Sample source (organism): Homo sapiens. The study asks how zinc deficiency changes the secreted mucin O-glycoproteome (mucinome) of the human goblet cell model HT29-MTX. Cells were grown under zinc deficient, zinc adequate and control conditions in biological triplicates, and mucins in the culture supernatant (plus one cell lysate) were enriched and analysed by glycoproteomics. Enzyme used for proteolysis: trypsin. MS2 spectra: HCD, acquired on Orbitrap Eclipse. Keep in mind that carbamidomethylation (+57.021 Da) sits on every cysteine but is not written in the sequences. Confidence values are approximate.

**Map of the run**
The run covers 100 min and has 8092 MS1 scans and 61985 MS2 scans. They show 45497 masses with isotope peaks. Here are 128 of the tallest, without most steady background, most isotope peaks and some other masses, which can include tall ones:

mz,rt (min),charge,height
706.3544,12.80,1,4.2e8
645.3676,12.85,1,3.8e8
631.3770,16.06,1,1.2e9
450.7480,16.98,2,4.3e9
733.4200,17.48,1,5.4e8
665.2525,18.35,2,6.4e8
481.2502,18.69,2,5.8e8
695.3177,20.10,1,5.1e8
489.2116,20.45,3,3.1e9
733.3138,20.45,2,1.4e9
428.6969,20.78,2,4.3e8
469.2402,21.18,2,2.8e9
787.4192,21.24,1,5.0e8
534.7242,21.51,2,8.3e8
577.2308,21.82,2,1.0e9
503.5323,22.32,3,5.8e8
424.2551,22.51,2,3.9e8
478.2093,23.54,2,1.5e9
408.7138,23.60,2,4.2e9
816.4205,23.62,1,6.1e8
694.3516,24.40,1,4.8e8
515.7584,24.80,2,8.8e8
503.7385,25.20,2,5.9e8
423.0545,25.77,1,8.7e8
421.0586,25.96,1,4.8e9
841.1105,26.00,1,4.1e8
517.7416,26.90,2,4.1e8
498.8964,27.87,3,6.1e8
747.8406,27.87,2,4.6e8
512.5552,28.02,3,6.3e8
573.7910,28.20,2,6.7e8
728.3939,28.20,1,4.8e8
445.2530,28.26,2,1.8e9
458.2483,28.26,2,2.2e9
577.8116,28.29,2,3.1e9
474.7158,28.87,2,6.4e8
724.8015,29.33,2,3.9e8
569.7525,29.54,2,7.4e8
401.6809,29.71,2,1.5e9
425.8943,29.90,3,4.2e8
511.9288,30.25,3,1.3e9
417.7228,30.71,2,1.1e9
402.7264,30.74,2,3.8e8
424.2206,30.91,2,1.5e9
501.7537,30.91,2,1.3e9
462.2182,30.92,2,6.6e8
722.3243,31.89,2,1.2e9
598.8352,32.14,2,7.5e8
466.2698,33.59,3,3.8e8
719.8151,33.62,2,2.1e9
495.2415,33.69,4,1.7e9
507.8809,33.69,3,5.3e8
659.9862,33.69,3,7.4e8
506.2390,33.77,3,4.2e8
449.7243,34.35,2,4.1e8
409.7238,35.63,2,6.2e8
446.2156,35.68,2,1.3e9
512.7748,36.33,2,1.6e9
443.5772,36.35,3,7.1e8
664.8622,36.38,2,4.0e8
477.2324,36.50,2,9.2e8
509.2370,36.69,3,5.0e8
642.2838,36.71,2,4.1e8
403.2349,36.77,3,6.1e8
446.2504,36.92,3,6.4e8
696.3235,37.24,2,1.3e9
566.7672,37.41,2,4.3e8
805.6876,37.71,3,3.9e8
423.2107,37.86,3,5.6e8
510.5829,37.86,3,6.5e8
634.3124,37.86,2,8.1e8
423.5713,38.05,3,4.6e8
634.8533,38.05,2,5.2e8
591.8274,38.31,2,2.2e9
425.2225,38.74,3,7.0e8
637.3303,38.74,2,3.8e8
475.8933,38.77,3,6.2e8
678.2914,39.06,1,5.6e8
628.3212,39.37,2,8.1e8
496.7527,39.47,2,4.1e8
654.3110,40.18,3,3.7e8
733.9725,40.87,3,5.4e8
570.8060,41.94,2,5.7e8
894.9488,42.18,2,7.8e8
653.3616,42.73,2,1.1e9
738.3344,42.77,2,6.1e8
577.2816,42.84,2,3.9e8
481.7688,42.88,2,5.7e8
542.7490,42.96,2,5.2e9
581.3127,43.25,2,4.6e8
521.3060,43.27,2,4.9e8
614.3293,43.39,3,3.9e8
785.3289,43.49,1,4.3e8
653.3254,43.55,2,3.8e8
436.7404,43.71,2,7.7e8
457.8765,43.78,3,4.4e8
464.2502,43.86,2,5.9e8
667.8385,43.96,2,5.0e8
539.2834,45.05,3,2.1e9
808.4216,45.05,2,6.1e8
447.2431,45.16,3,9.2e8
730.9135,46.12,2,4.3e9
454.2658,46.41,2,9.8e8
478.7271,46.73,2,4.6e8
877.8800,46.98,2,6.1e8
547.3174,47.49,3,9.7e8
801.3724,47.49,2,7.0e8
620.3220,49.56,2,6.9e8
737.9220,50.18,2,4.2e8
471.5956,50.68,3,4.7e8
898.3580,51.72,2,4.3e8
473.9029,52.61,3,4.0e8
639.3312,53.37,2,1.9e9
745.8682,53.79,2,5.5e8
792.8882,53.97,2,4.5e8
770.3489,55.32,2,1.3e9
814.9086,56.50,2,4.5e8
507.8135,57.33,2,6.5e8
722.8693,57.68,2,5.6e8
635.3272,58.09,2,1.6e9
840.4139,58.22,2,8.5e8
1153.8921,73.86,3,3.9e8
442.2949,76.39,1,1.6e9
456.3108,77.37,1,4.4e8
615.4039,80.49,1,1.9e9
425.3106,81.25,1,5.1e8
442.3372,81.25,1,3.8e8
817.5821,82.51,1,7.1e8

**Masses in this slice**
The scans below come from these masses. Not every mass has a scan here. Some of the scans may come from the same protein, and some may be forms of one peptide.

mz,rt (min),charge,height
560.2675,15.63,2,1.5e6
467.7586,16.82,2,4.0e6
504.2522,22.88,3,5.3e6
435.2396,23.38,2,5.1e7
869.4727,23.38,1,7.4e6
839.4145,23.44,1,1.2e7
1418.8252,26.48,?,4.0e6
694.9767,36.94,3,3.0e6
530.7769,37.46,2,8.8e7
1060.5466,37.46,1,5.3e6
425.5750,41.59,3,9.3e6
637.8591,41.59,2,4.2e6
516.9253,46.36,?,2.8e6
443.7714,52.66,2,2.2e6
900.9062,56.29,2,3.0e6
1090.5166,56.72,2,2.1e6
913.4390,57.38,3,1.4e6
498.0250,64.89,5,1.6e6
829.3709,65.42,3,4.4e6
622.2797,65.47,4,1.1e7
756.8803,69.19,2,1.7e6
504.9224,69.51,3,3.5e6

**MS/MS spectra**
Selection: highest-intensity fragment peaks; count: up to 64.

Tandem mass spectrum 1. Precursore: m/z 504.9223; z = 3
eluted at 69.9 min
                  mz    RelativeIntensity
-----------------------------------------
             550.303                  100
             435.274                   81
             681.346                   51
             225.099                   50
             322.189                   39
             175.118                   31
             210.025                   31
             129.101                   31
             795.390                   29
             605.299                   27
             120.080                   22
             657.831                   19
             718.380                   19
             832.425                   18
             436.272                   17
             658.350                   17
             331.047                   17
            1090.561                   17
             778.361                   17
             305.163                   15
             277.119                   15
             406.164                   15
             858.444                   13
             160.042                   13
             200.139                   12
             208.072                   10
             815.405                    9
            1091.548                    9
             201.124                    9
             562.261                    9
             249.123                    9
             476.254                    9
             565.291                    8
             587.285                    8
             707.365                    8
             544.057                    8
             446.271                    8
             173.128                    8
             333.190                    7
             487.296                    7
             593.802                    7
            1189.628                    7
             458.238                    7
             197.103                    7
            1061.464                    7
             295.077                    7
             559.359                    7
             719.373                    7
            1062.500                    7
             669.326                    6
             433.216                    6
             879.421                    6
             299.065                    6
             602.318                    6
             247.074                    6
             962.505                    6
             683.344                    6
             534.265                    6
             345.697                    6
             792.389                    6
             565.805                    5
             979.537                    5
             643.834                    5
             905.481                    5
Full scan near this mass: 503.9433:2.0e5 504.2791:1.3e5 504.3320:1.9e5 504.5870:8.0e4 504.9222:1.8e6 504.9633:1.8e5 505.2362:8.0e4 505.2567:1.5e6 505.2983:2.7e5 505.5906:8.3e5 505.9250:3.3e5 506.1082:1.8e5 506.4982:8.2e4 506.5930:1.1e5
Suggested sequence: AKFEELNMDLFR (confidence 0.99)
Protein: Endoplasmic reticulum chaperone BiP (HSPA5, P11021)
Fragment ions: 550.30 -> y4, 435.27 -> y3, 681.35 -> y5, 322.19 -> y2, 175.12 -> y1, 795.39 -> y6, 605.30 -> b5, 120.08 -> imm F, 718.38 -> b6, 832.43 -> b7, 778.36 -> y6-NH3, 305.16 -> y2-NH3, 277.12 -> internal FE, 406.16 -> internal FEE, 200.14 -> b2, 815.41 -> b7-NH3, 249.12 -> internal FE-CO, 476.25 -> b4, 587.29 -> b5-H2O, 458.24 -> b4-H2O, 1061.46 -> b9-NH3, 247.07 -> internal MD

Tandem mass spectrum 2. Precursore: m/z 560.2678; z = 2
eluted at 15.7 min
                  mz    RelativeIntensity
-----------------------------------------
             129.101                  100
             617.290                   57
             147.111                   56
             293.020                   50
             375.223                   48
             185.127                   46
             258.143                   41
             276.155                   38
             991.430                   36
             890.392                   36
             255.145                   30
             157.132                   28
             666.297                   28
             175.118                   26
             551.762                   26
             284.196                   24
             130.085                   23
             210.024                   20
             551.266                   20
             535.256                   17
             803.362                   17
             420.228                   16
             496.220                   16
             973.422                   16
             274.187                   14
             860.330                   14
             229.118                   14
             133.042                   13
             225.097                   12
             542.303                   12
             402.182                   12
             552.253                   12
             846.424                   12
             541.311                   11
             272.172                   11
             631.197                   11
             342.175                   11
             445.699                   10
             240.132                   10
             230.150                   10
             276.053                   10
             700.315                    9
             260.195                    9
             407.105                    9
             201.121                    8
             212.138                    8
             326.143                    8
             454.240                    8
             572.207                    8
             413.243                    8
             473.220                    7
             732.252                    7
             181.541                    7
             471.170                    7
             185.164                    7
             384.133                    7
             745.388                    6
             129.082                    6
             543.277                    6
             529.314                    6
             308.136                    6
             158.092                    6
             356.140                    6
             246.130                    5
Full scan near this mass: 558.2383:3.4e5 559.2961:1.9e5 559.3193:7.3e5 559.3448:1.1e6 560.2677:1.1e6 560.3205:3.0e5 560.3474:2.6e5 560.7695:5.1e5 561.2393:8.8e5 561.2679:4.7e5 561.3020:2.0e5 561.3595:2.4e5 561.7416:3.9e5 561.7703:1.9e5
Suggested sequence: KTSHMDCIK (confidence 0.99)
Protein: Serotransferrin (TF, Q29443, Bos taurus), a common contaminant
Fragment ions: 129.10 -> y1-H2O, 147.11 -> y1, 991.43 -> y8, 890.39 -> y7, 666.30 -> y5, 551.76 -> precursor-NH3(2+), 130.09 -> y1-NH3, 551.27 -> precursor-H2O(2+), 535.26 -> y4, 803.36 -> y6, 420.23 -> y3, 496.22 -> y8(2+), 973.42 -> b8, 860.33 -> b7, 133.04 -> imm C(cam), 402.18 -> y6(2+), 445.70 -> y7(2+), 230.15 -> b2, 700.32 -> b6, 260.20 -> y2, 407.11 -> internal MDC, 212.14 -> b2-H2O, 326.14 -> internal TSH, 454.24 -> b4, 471.17 -> internal SHMD, 384.13 -> internal HMD, 308.14 -> internal TSH-H2O, 356.14 -> internal SHM

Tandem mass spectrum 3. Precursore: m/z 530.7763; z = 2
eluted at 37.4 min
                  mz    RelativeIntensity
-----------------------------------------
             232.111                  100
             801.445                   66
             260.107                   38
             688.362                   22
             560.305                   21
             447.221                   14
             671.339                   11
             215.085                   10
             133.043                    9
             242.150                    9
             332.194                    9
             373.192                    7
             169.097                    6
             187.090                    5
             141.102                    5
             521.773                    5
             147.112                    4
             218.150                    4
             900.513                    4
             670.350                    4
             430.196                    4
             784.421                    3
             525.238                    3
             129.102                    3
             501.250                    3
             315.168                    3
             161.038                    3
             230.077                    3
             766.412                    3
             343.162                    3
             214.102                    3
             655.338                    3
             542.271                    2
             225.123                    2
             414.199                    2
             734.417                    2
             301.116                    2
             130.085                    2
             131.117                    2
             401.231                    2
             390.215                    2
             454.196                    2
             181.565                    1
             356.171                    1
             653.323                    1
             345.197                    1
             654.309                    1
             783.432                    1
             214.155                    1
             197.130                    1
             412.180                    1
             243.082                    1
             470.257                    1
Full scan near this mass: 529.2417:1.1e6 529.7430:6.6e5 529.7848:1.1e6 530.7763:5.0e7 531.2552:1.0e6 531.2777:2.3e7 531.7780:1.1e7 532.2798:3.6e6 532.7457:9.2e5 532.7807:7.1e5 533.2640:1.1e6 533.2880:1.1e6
Suggested sequence: CVLQIDNAK (confidence 0.99)
Protein: Keratin, type I cytoskeletal 20 (KRT20, P35900) (or a close relative)
Fragment ions: 232.11 -> a2, 801.45 -> y7, 260.11 -> b2, 688.36 -> y6, 560.31 -> y5, 447.22 -> y4, 671.34 -> y6-NH3, 133.04 -> a1, 242.15 -> internal LQ, 332.19 -> y3, 373.19 -> b3, 521.77 -> precursor-H2O(2+), 147.11 -> y1, 218.15 -> y2, 900.51 -> y8, 670.35 -> y6-H2O, 430.20 -> y4-NH3, 784.42 -> y7-NH3, 129.10 -> y1-H2O, 501.25 -> b4, 315.17 -> y3-NH3, 230.08 -> internal DN, 343.16 -> internal IDN, 414.20 -> internal IDNA, 301.12 -> internal DNA, 130.09 -> y1-NH3, 401.23 -> y7(2+), 345.20 -> a3, 783.43 -> y7-H2O, 214.16 -> internal LQ-CO

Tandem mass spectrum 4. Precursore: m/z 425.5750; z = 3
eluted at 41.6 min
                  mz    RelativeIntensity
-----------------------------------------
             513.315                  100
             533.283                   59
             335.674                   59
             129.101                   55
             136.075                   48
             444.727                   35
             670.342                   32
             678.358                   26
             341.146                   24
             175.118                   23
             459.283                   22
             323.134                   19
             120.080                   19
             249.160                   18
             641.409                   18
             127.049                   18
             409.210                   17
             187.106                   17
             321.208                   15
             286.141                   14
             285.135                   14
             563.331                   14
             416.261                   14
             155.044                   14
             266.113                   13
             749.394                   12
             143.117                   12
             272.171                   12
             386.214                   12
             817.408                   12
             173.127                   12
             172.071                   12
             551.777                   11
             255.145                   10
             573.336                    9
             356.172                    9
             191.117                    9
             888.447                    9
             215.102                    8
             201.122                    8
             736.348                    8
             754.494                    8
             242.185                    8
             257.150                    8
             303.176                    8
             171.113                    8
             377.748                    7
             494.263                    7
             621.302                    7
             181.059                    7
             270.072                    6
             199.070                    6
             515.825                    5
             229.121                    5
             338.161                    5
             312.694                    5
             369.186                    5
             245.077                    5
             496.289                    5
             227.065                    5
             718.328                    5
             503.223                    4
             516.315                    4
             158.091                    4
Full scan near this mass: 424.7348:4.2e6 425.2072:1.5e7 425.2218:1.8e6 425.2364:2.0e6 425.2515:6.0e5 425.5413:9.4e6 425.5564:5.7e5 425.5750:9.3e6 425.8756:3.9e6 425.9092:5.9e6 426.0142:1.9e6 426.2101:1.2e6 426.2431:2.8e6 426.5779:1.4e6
Suggested sequence: EDLYLKPIQR (confidence 0.99)
Protein: Elongation factor 2 (EEF2, P13639)
Fragment ions: 513.32 -> y4, 136.08 -> imm Y, 175.12 -> y1, 459.28 -> y7(2+), 641.41 -> y5, 321.21 -> y5(2+), 416.26 -> y3, 573.34 -> y9(2+), 754.49 -> y6, 303.18 -> y2, 377.75 -> y6(2+), 515.83 -> y8(2+), 312.69 -> y5-NH3(2+), 245.08 -> b2, 496.29 -> y4-NH3, 227.07 -> b2-H2O, 158.09 -> y1-NH3
Probable second peptide in the scan: GNDVAFHFNPR [z=3] - 172.07 -> b2, 272.17 -> y2, 386.21 -> y3, 533.28 -> y4, 670.34 -> y5, 817.41 -> y6, 888.45 -> y7

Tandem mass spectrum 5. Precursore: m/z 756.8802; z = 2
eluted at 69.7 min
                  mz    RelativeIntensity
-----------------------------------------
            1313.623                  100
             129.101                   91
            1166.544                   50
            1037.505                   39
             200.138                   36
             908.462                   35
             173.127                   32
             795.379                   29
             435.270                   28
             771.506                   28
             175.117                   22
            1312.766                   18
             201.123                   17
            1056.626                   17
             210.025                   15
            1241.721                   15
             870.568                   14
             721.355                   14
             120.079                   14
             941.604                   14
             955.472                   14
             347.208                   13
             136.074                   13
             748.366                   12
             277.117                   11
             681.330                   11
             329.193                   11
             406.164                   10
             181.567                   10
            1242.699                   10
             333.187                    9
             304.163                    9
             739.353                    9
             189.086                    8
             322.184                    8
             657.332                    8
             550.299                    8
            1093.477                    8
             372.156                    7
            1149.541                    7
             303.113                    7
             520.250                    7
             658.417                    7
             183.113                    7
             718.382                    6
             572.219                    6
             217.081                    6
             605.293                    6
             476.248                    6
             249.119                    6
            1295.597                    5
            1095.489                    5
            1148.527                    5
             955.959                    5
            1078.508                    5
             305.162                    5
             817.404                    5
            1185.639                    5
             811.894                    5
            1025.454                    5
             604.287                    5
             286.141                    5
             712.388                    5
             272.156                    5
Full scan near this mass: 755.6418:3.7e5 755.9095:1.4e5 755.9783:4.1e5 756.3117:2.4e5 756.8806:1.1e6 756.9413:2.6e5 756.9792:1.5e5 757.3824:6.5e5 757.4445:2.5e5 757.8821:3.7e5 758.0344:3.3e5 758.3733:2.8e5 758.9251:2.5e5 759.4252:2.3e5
The same neutral mass as scan 1, in a different charge state and at about the same time. Shared peaks include that scan's b5, b6, y1, y2, y3, y4, y5 and y6.
Suggested sequence: AKFEELNMDLFR (confidence 0.99)
Protein: Endoplasmic reticulum chaperone BiP (HSPA5, P11021)
Fragment ions: 1313.62 -> y10, 1166.54 -> y9, 1037.51 -> y8, 200.14 -> b2, 908.46 -> y7, 795.38 -> y6, 435.27 -> y3, 175.12 -> y1, 721.36 -> y11(2+), 120.08 -> imm F, 347.21 -> b3, 748.37 -> precursor-NH3(2+), 277.12 -> internal FE, 681.33 -> y5, 329.19 -> b3-H2O, 322.18 -> y2, 550.30 -> y4, 1149.54 -> y9-NH3, 183.11 -> b2-NH3, 718.38 -> b6, 605.29 -> b5, 476.25 -> b4, 1295.60 -> y10-H2O, 1148.53 -> y9-H2O, 1078.51 -> b9, 305.16 -> y2-NH3

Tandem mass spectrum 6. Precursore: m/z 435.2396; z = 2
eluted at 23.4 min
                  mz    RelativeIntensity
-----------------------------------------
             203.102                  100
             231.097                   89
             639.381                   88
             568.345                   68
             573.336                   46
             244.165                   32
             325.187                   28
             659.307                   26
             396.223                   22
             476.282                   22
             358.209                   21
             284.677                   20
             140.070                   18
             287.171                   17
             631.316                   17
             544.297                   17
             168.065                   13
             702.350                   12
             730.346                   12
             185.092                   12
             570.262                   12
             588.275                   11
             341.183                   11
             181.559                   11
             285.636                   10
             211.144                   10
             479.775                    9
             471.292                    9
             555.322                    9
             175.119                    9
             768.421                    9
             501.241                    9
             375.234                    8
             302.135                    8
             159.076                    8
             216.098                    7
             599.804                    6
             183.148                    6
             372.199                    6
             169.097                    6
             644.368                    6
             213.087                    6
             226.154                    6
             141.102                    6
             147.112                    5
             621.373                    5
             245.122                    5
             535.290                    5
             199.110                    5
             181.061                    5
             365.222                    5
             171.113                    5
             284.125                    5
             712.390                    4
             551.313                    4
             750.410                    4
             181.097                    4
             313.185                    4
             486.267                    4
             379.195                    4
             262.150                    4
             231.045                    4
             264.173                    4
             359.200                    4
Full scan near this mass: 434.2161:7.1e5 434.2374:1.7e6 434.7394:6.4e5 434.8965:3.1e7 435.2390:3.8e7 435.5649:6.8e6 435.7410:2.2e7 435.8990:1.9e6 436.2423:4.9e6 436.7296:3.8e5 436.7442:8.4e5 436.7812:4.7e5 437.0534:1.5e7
Suggested sequence: TEAPLNPK (confidence 0.99)
Protein: Actin, cytoplasmic 2 (ACTG1, P63261) (or a close relative)
Fragment ions: 203.10 -> a2, 231.10 -> b2, 639.38 -> y6, 568.35 -> y5, 244.17 -> y2, 325.19 -> internal PLN, 396.22 -> internal APLN, 358.21 -> y3, 284.68 -> y5(2+), 341.18 -> y3-NH3, 211.14 -> internal PL, 471.29 -> y4, 768.42 -> y7, 302.14 -> b3, 183.15 -> internal PL-CO, 169.10 -> internal AP, 213.09 -> b2-H2O, 226.15 -> y2-H2O, 141.10 -> internal AP-CO, 147.11 -> y1, 284.13 -> b3-H2O, 551.31 -> y5-NH3, 750.41 -> y7-H2O

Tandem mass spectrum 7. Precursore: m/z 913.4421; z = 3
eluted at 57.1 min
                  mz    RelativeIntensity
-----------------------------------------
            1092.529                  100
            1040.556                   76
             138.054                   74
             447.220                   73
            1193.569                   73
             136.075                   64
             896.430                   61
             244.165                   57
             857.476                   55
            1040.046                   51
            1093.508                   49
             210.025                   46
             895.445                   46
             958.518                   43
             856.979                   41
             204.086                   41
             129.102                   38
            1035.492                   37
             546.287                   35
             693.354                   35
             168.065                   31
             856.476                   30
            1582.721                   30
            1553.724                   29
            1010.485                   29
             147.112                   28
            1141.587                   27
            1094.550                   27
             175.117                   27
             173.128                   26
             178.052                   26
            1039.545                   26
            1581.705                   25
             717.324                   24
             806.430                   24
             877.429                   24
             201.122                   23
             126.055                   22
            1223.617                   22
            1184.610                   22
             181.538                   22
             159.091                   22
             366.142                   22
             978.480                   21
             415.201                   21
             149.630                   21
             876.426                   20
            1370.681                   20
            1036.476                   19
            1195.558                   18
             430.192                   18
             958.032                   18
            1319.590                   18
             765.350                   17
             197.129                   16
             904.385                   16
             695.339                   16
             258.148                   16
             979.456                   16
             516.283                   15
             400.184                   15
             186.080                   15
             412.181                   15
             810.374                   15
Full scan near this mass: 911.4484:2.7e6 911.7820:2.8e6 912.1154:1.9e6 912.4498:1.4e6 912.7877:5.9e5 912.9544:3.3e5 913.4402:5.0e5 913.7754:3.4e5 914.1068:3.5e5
Suggested sequence: ISNSRHTVN[Deamidated]YGSDLTGGGDLFVGNEK (confidence 0.50); ISN[Deamidated]SRHTVNYGSDLTGGGDLFVGNEK (confidence 0.30); ISNSRHTVNYGSDLTGGGDLFVGNEK as its M+1 isotope (confidence 0.10)
Either deamidation, or the instrument picked a heavier isotope.
Protein: Keratin, type I cytoskeletal 20 (KRT20, P35900) (or a close relative)
Fragment ions under the best match: 1092.53 -> y11, 447.22 -> y4, 1193.57 -> y12, 136.08 -> imm Y, 129.10 -> y1-H2O, 1035.49 -> y10, 546.29 -> y5, 693.35 -> y6, 1010.49 -> b9, 147.11 -> y1, 173.13 -> a2, 806.43 -> y7, 201.12 -> b2, 978.48 -> y9, 430.19 -> y4-NH3, 258.15 -> y2-H2O

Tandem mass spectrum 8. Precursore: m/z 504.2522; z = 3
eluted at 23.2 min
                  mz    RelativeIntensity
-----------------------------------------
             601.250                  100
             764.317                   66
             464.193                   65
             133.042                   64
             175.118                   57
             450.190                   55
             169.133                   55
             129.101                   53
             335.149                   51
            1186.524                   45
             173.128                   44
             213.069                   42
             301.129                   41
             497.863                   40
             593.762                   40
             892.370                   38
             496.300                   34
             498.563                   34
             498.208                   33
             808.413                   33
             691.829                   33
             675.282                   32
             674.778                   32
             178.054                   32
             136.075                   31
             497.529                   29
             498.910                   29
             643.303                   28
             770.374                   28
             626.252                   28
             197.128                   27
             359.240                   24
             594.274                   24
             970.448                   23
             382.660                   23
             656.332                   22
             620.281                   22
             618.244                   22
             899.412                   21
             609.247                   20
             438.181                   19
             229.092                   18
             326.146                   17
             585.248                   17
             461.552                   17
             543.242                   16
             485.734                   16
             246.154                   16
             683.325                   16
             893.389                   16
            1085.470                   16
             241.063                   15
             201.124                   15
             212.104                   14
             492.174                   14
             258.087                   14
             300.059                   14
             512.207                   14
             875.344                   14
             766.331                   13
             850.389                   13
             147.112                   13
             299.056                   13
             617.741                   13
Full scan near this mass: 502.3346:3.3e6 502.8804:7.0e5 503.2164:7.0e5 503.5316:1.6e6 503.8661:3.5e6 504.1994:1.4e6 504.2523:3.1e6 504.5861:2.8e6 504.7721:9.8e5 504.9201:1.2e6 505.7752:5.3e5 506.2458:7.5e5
Suggested sequence: KPVTDAENCHLAR (confidence 0.99)
Protein: Serotransferrin (TF, Q29443, Bos taurus), a common contaminant
Fragment ions: 133.04 -> imm C(cam), 175.12 -> y1, 1186.52 -> y10, 593.76 -> y10(2+), 496.30 -> y4, 691.83 -> y12(2+), 643.30 -> y11(2+), 770.37 -> y6, 359.24 -> y3, 970.45 -> y8, 656.33 -> y5, 899.41 -> y7, 585.25 -> y10-NH3(2+), 461.55 -> y12(3+), 543.24 -> y9(2+), 485.73 -> y8(2+), 246.15 -> y2, 683.33 -> y12-NH3(2+), 1085.47 -> y9
Probable second peptide in the scan: CPNNMQYHECR [z=3] - 335.15 -> y2, 464.19 -> y3, 601.25 -> y4, 764.32 -> y5, 892.37 -> y6

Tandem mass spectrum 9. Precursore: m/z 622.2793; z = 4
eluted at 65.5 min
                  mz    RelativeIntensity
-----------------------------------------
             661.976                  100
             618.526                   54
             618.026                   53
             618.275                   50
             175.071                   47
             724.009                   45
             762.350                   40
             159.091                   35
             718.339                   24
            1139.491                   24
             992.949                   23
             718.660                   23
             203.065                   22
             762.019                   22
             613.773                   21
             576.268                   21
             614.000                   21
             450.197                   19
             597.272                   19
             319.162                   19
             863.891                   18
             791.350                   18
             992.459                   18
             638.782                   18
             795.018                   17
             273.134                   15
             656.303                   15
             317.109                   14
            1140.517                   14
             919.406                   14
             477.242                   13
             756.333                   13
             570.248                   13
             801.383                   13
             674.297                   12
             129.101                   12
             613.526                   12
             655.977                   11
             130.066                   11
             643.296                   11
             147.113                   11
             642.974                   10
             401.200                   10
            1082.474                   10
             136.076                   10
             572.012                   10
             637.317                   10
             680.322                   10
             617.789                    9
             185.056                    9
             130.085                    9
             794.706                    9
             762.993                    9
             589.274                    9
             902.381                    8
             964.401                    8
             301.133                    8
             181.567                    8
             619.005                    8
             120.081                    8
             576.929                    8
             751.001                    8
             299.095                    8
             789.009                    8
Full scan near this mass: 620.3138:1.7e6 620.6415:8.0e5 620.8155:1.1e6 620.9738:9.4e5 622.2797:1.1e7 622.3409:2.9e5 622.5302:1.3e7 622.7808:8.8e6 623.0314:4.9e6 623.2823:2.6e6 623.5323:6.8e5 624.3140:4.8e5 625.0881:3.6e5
Suggested sequence: DSFRVFCNFTAGGETCLYPDK as its M+2 isotope (confidence 0.45); DSFRVFCN[Deamidated]FTAGGETCLYPDK as its M+1 isotope (confidence 0.10)
Either deamidation, or the instrument picked a heavier isotope.
Protein: Collagen alpha-3(V) chain (COL5A3, P25940), if the peptide is right
Fragment ions under the best match: 175.07 -> a2, 1139.49 -> y10, 203.07 -> b2, 597.27 -> y11-NH3(2+), 656.30 -> y12(2+), 570.25 -> y10(2+), 129.10 -> y1-H2O, 147.11 -> y1, 1082.47 -> y9, 136.08 -> imm Y, 185.06 -> b2-H2O, 130.09 -> y1-NH3, 120.08 -> imm F

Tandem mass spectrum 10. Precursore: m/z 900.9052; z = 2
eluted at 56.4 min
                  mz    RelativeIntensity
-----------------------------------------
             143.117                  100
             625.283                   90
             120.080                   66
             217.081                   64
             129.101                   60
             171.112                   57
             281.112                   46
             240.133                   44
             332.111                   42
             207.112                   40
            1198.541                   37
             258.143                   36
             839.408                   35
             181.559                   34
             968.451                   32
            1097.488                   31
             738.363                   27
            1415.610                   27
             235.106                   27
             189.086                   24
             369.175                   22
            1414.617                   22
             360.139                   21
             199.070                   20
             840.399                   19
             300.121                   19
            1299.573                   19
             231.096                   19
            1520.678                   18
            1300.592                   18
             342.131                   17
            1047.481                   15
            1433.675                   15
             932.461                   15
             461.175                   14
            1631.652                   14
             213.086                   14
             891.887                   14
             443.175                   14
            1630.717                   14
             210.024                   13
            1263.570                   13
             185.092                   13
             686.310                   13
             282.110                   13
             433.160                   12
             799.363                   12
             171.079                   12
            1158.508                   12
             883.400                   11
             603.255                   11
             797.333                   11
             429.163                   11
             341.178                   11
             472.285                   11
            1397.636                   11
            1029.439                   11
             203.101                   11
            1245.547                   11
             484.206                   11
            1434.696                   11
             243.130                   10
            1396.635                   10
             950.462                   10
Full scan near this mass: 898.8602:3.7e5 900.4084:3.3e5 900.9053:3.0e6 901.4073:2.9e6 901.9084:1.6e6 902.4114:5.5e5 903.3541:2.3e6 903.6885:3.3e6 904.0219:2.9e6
Suggested sequence: GLSEDTTEETLKESFD (confidence 0.99)
Protein: Nucleolin (NCL, P19338)
Fragment ions: 143.12 -> a2, 625.28 -> y5, 120.08 -> imm F, 217.08 -> internal SE, 171.11 -> b2, 281.11 -> y2, 240.13 -> b3-H2O, 207.11 -> internal SF-CO, 1198.54 -> y10, 258.14 -> b3, 839.41 -> y7, 968.45 -> y8, 1097.49 -> y9, 738.36 -> y6, 1415.61 -> y12 iso1, 235.11 -> internal SF, 189.09 -> internal SE-CO, 369.18 -> b4-H2O, 1414.62 -> y12, 360.14 -> internal TEE, 199.07 -> internal SE-H2O, 1299.57 -> y11, 231.10 -> internal TE, 1520.68 -> b14, 342.13 -> internal TEE-H2O, 1433.68 -> b13, 213.09 -> internal TE-H2O, 891.89 -> precursor-H2O(2+), 185.09 -> internal TT-H2O, 1158.51 -> b11-H2O, 603.26 -> b6, 203.10 -> internal TT, 484.21 -> b5-H2O

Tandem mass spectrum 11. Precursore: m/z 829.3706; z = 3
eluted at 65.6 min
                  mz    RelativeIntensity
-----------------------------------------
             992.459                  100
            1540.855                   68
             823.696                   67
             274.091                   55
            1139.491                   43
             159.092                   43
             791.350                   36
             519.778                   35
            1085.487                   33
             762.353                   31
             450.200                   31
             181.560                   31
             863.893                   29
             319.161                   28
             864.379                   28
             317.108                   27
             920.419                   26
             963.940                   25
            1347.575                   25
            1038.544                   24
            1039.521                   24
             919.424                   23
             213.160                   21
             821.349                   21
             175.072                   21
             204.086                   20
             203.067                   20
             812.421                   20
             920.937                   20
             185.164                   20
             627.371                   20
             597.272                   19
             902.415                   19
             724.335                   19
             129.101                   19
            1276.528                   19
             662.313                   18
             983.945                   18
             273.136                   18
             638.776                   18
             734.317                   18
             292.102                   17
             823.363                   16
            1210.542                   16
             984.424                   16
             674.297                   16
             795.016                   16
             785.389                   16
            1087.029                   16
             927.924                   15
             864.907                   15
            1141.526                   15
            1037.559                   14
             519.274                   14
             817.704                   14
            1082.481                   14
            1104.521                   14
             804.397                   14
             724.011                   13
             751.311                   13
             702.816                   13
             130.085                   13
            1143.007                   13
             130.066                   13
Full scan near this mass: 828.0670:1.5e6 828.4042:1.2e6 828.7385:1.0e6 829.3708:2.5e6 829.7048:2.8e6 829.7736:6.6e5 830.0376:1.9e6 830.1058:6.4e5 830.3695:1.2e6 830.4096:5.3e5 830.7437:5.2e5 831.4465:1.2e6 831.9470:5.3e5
Suggested sequence: DSFRVFCNFTAGGETCLYPDK as its M+2 isotope (confidence 0.50)
Protein: Collagen alpha-3(V) chain (COL5A3, P25940), if the peptide is right
Fragment ions: 175.07 -> a2, 203.07 -> b2, 129.10 -> y1-H2O, 1210.54 -> y11, 1141.53 -> y19(2+), 1082.48 -> y9, 130.09 -> y1-NH3

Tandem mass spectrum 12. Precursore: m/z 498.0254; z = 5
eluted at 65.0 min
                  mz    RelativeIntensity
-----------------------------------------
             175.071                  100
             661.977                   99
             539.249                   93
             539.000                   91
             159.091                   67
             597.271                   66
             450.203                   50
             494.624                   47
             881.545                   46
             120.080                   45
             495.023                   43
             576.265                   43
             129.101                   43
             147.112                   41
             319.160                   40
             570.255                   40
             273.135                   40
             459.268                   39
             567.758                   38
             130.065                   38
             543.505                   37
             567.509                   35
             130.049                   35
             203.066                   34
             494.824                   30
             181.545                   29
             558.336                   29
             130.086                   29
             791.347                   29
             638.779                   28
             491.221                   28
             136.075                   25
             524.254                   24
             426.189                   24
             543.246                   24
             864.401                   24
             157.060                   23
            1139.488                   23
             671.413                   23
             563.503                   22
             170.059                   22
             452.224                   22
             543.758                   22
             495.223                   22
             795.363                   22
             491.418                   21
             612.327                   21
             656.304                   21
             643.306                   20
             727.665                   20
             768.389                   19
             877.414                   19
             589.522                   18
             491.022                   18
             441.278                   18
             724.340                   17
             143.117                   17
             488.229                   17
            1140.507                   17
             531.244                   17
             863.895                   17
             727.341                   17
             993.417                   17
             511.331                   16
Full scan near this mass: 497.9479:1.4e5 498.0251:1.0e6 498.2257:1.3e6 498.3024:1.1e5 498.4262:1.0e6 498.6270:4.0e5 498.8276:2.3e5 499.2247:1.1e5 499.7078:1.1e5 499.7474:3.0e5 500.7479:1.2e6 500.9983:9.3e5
Suggested sequence: DSFRVFCNFTAGGETCLYPDK as its M+2 isotope (confidence 0.60)
Protein: Collagen alpha-3(V) chain (COL5A3, P25940), if the peptide is right
Fragment ions: 175.07 -> a2, 597.27 -> y11-NH3(2+), 120.08 -> imm F, 129.10 -> y1-H2O, 147.11 -> y1, 570.26 -> y10(2+), 203.07 -> b2, 130.09 -> y1-NH3, 136.08 -> imm Y, 1139.49 -> y10, 795.36 -> y6, 656.30 -> y12(2+), 488.23 -> b4-H2O

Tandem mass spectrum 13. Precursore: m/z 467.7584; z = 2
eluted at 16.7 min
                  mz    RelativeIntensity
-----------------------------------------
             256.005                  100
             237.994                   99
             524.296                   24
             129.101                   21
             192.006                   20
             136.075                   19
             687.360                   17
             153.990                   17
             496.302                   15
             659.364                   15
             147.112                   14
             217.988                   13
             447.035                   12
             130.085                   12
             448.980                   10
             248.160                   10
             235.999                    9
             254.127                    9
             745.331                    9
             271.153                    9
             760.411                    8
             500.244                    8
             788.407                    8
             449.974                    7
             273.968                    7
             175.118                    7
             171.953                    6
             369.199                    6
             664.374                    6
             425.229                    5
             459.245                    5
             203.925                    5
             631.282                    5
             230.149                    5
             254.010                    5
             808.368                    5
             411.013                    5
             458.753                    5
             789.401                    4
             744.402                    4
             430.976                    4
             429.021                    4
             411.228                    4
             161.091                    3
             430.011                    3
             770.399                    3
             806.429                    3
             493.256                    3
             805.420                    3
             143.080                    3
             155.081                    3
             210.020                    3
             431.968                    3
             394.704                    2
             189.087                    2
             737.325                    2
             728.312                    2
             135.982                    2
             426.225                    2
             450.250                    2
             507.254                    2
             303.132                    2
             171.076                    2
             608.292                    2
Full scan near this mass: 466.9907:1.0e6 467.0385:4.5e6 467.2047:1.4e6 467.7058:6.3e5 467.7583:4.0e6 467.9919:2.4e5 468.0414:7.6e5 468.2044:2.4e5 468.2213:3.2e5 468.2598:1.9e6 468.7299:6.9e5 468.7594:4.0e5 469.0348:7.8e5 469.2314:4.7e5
Suggested sequence: NRPGVYTK (confidence 0.99)
Protein: Trypsin-2 (PRSS2, P07478) (or a close relative)
Fragment ions: 524.30 -> b5, 129.10 -> y1-H2O, 136.08 -> imm Y, 687.36 -> b6, 496.30 -> a5, 659.36 -> a6, 147.11 -> y1, 130.09 -> y1-NH3, 248.16 -> y2, 254.13 -> b2-NH3, 271.15 -> b2, 760.41 -> a7, 788.41 -> b7, 664.37 -> y6, 425.23 -> b4, 459.25 -> precursor-NH3(2+), 230.15 -> y2-H2O, 458.75 -> precursor-H2O(2+), 411.23 -> y3, 770.40 -> b7-H2O, 394.70 -> b7(2+)

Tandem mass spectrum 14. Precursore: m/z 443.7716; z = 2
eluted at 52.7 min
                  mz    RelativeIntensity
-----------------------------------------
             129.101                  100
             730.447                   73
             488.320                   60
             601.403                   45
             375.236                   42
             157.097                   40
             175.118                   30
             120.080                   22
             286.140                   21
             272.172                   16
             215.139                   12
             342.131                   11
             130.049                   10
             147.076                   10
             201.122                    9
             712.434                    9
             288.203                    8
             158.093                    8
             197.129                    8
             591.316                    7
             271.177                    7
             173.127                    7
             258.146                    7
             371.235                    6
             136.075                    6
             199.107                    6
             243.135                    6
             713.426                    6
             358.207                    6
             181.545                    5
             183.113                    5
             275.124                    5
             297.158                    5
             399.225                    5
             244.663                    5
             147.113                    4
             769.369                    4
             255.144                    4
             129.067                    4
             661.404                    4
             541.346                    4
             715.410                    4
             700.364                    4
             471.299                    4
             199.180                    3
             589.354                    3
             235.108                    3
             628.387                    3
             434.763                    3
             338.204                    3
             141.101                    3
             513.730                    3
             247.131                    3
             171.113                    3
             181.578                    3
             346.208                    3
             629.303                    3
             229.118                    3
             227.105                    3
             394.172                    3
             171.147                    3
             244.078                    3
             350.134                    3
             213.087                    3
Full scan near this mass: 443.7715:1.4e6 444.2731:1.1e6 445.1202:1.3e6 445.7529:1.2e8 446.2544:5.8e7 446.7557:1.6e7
Suggested sequence: GVEILSLR (confidence 0.99)
Protein: Mucin-3A (MUC3A, Q02505) (or a close relative)
Fragment ions: 129.10 -> a2, 730.45 -> y6, 488.32 -> y4, 601.40 -> y5, 375.24 -> y3, 157.10 -> b2, 175.12 -> y1, 286.14 -> b3, 215.14 -> internal EI-CO, 201.12 -> internal LS, 712.43 -> b7, 288.20 -> y2, 158.09 -> y1-NH3, 271.18 -> y2-NH3, 173.13 -> internal LS-CO, 258.15 -> a3, 243.14 -> internal EI, 713.43 -> y6-NH3, 358.21 -> y3-NH3, 183.11 -> internal LS-H2O, 399.23 -> b4, 244.66 -> y4(2+), 471.30 -> y4-NH3, 434.76 -> precursor-H2O(2+), 229.12 -> internal VE

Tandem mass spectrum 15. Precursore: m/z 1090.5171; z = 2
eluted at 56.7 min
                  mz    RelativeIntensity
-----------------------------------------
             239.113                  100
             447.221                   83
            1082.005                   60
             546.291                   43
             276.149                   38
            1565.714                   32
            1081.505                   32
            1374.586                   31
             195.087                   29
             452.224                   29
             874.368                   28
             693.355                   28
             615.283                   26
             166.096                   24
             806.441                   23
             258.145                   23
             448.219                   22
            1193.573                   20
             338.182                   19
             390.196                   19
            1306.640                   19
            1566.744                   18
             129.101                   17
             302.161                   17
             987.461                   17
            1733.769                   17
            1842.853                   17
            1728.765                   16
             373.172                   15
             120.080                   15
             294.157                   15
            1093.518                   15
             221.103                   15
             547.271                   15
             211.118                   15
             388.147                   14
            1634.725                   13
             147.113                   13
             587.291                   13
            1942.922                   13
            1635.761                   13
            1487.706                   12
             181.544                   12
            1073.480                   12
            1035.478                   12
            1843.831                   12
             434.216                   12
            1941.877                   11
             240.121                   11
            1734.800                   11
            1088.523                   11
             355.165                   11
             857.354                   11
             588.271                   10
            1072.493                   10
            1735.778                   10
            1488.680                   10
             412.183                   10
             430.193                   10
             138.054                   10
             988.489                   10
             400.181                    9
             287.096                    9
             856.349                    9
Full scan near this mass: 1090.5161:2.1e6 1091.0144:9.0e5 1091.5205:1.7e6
Suggested sequence: HTVNYGSDLTGGGDLFVGNEK (confidence 0.99)
Protein: Keratin, type I cytoskeletal 20 (KRT20, P35900) (or a close relative)
Fragment ions: 239.11 -> b2, 447.22 -> y4, 1082.01 -> precursor-NH3(2+), 546.29 -> y5, 1565.71 -> y16, 1081.51 -> precursor-H2O(2+), 1374.59 -> b14, 452.22 -> b4, 874.37 -> b8, 693.36 -> y6, 615.28 -> b5, 806.44 -> y7, 258.15 -> y2-H2O, 1193.57 -> y12, 338.18 -> b3, 390.20 -> y3, 1306.64 -> y13, 129.10 -> y1-H2O, 987.46 -> b9, 1842.85 -> y18, 373.17 -> y3-NH3, 120.08 -> imm F, 221.10 -> b2-H2O, 211.12 -> a2, 1634.73 -> b16, 147.11 -> y1, 587.29 -> a5, 434.22 -> b4-H2O, 857.35 -> b8-NH3, 430.19 -> y4-NH3, 400.18 -> internal VGNE, 287.10 -> internal GGGD, 856.35 -> b8-H2O

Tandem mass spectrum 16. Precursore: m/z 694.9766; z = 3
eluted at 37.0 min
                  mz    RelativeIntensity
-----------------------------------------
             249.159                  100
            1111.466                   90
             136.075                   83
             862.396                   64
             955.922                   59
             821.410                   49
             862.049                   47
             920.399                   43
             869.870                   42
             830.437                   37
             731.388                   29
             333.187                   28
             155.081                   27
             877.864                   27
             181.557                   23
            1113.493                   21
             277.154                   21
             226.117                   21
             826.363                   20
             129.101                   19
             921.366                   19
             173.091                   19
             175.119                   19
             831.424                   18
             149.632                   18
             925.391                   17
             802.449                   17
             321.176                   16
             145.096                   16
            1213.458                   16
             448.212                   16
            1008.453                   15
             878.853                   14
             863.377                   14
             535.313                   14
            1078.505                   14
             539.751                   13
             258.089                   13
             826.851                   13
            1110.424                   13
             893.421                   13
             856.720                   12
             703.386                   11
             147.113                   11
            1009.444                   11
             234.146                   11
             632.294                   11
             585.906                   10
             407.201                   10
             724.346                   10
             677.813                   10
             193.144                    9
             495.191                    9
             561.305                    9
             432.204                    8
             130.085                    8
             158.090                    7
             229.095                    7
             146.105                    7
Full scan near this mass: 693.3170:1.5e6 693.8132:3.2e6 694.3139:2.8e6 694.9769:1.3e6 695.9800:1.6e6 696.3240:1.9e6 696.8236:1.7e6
Suggested sequence: ATATSCRPCPCPYIDASR (confidence 0.99)
Protein: Basement membrane-specific heparan sulfate proteoglycan core protein (HSPG2, P98160)
Fragment ions: 136.08 -> imm Y, 955.92 -> y16(2+), 821.41 -> y7, 920.40 -> y15(2+), 869.87 -> y14(2+), 333.19 -> y3, 155.08 -> b2-H2O, 226.12 -> b3-H2O, 826.36 -> y13(2+), 173.09 -> b2, 175.12 -> y1, 145.10 -> a2, 448.21 -> y4, 1078.51 -> y9, 539.75 -> y9(2+), 561.31 -> y5, 432.20 -> b5, 158.09 -> y1-NH3

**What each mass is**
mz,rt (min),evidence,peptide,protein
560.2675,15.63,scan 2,KTSHMDCIK,"TF of Bos taurus, a contaminant"
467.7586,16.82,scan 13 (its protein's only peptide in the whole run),NRPGVYTK,PRSS2 (or a close relative) (rests on one peptide)
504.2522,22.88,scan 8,KPVTDAENCHLAR,"TF of Bos taurus, a contaminant"
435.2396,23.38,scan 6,TEAPLNPK,ACTG1 (or a close relative)
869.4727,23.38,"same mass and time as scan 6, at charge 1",TEAPLNPK,ACTG1 (or a close relative)
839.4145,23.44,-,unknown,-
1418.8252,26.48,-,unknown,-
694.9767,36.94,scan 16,ATATSCRPCPCPYIDASR,HSPG2
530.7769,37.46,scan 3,CVLQIDNAK,KRT20 (or a close relative)
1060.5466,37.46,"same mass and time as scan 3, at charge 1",CVLQIDNAK,KRT20 (or a close relative)
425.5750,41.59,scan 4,EDLYLKPIQR,EEF2
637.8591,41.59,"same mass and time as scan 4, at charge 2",EDLYLKPIQR,EEF2
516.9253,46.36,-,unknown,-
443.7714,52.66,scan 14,GVEILSLR,MUC3A (or a close relative)
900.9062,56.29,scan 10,GLSEDTTEETLKESFD,NCL
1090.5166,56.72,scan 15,HTVNYGSDLTGGGDLFVGNEK,KRT20 (or a close relative)
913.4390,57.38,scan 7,ISNSRHTVN[Deamidated]YGSDLTGGGDLFVGNEK (uncertain),KRT20 (or a close relative)
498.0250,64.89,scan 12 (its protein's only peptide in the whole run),DSFRVFCNFTAGGETCLYPDK as its M+2 isotope (uncertain),"COL5A3, if the peptide is right (rests on one peptide)"
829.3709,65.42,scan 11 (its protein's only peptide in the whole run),DSFRVFCNFTAGGETCLYPDK as its M+2 isotope (uncertain),"COL5A3, if the peptide is right (rests on one peptide)"
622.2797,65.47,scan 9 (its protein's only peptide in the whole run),DSFRVFCNFTAGGETCLYPDK as its M+2 isotope (only a guess),"COL5A3, if the peptide is right (rests on one peptide)"
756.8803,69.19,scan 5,AKFEELNMDLFR,HSPA5
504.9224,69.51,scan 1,AKFEELNMDLFR,HSPA5

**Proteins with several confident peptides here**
- Scans 2 and 8: 2 peptides of Serotransferrin (TF, Q29443, Bos taurus), a common contaminant. These scans cover residues 60-68 and 595-607 of its 704 residues.
- Scans 3, 7 and 15: 3 peptides of Keratin, type I cytoskeletal 20 (KRT20, P35900). These scans cover residues 46-71 and 141-149 of its 424 residues.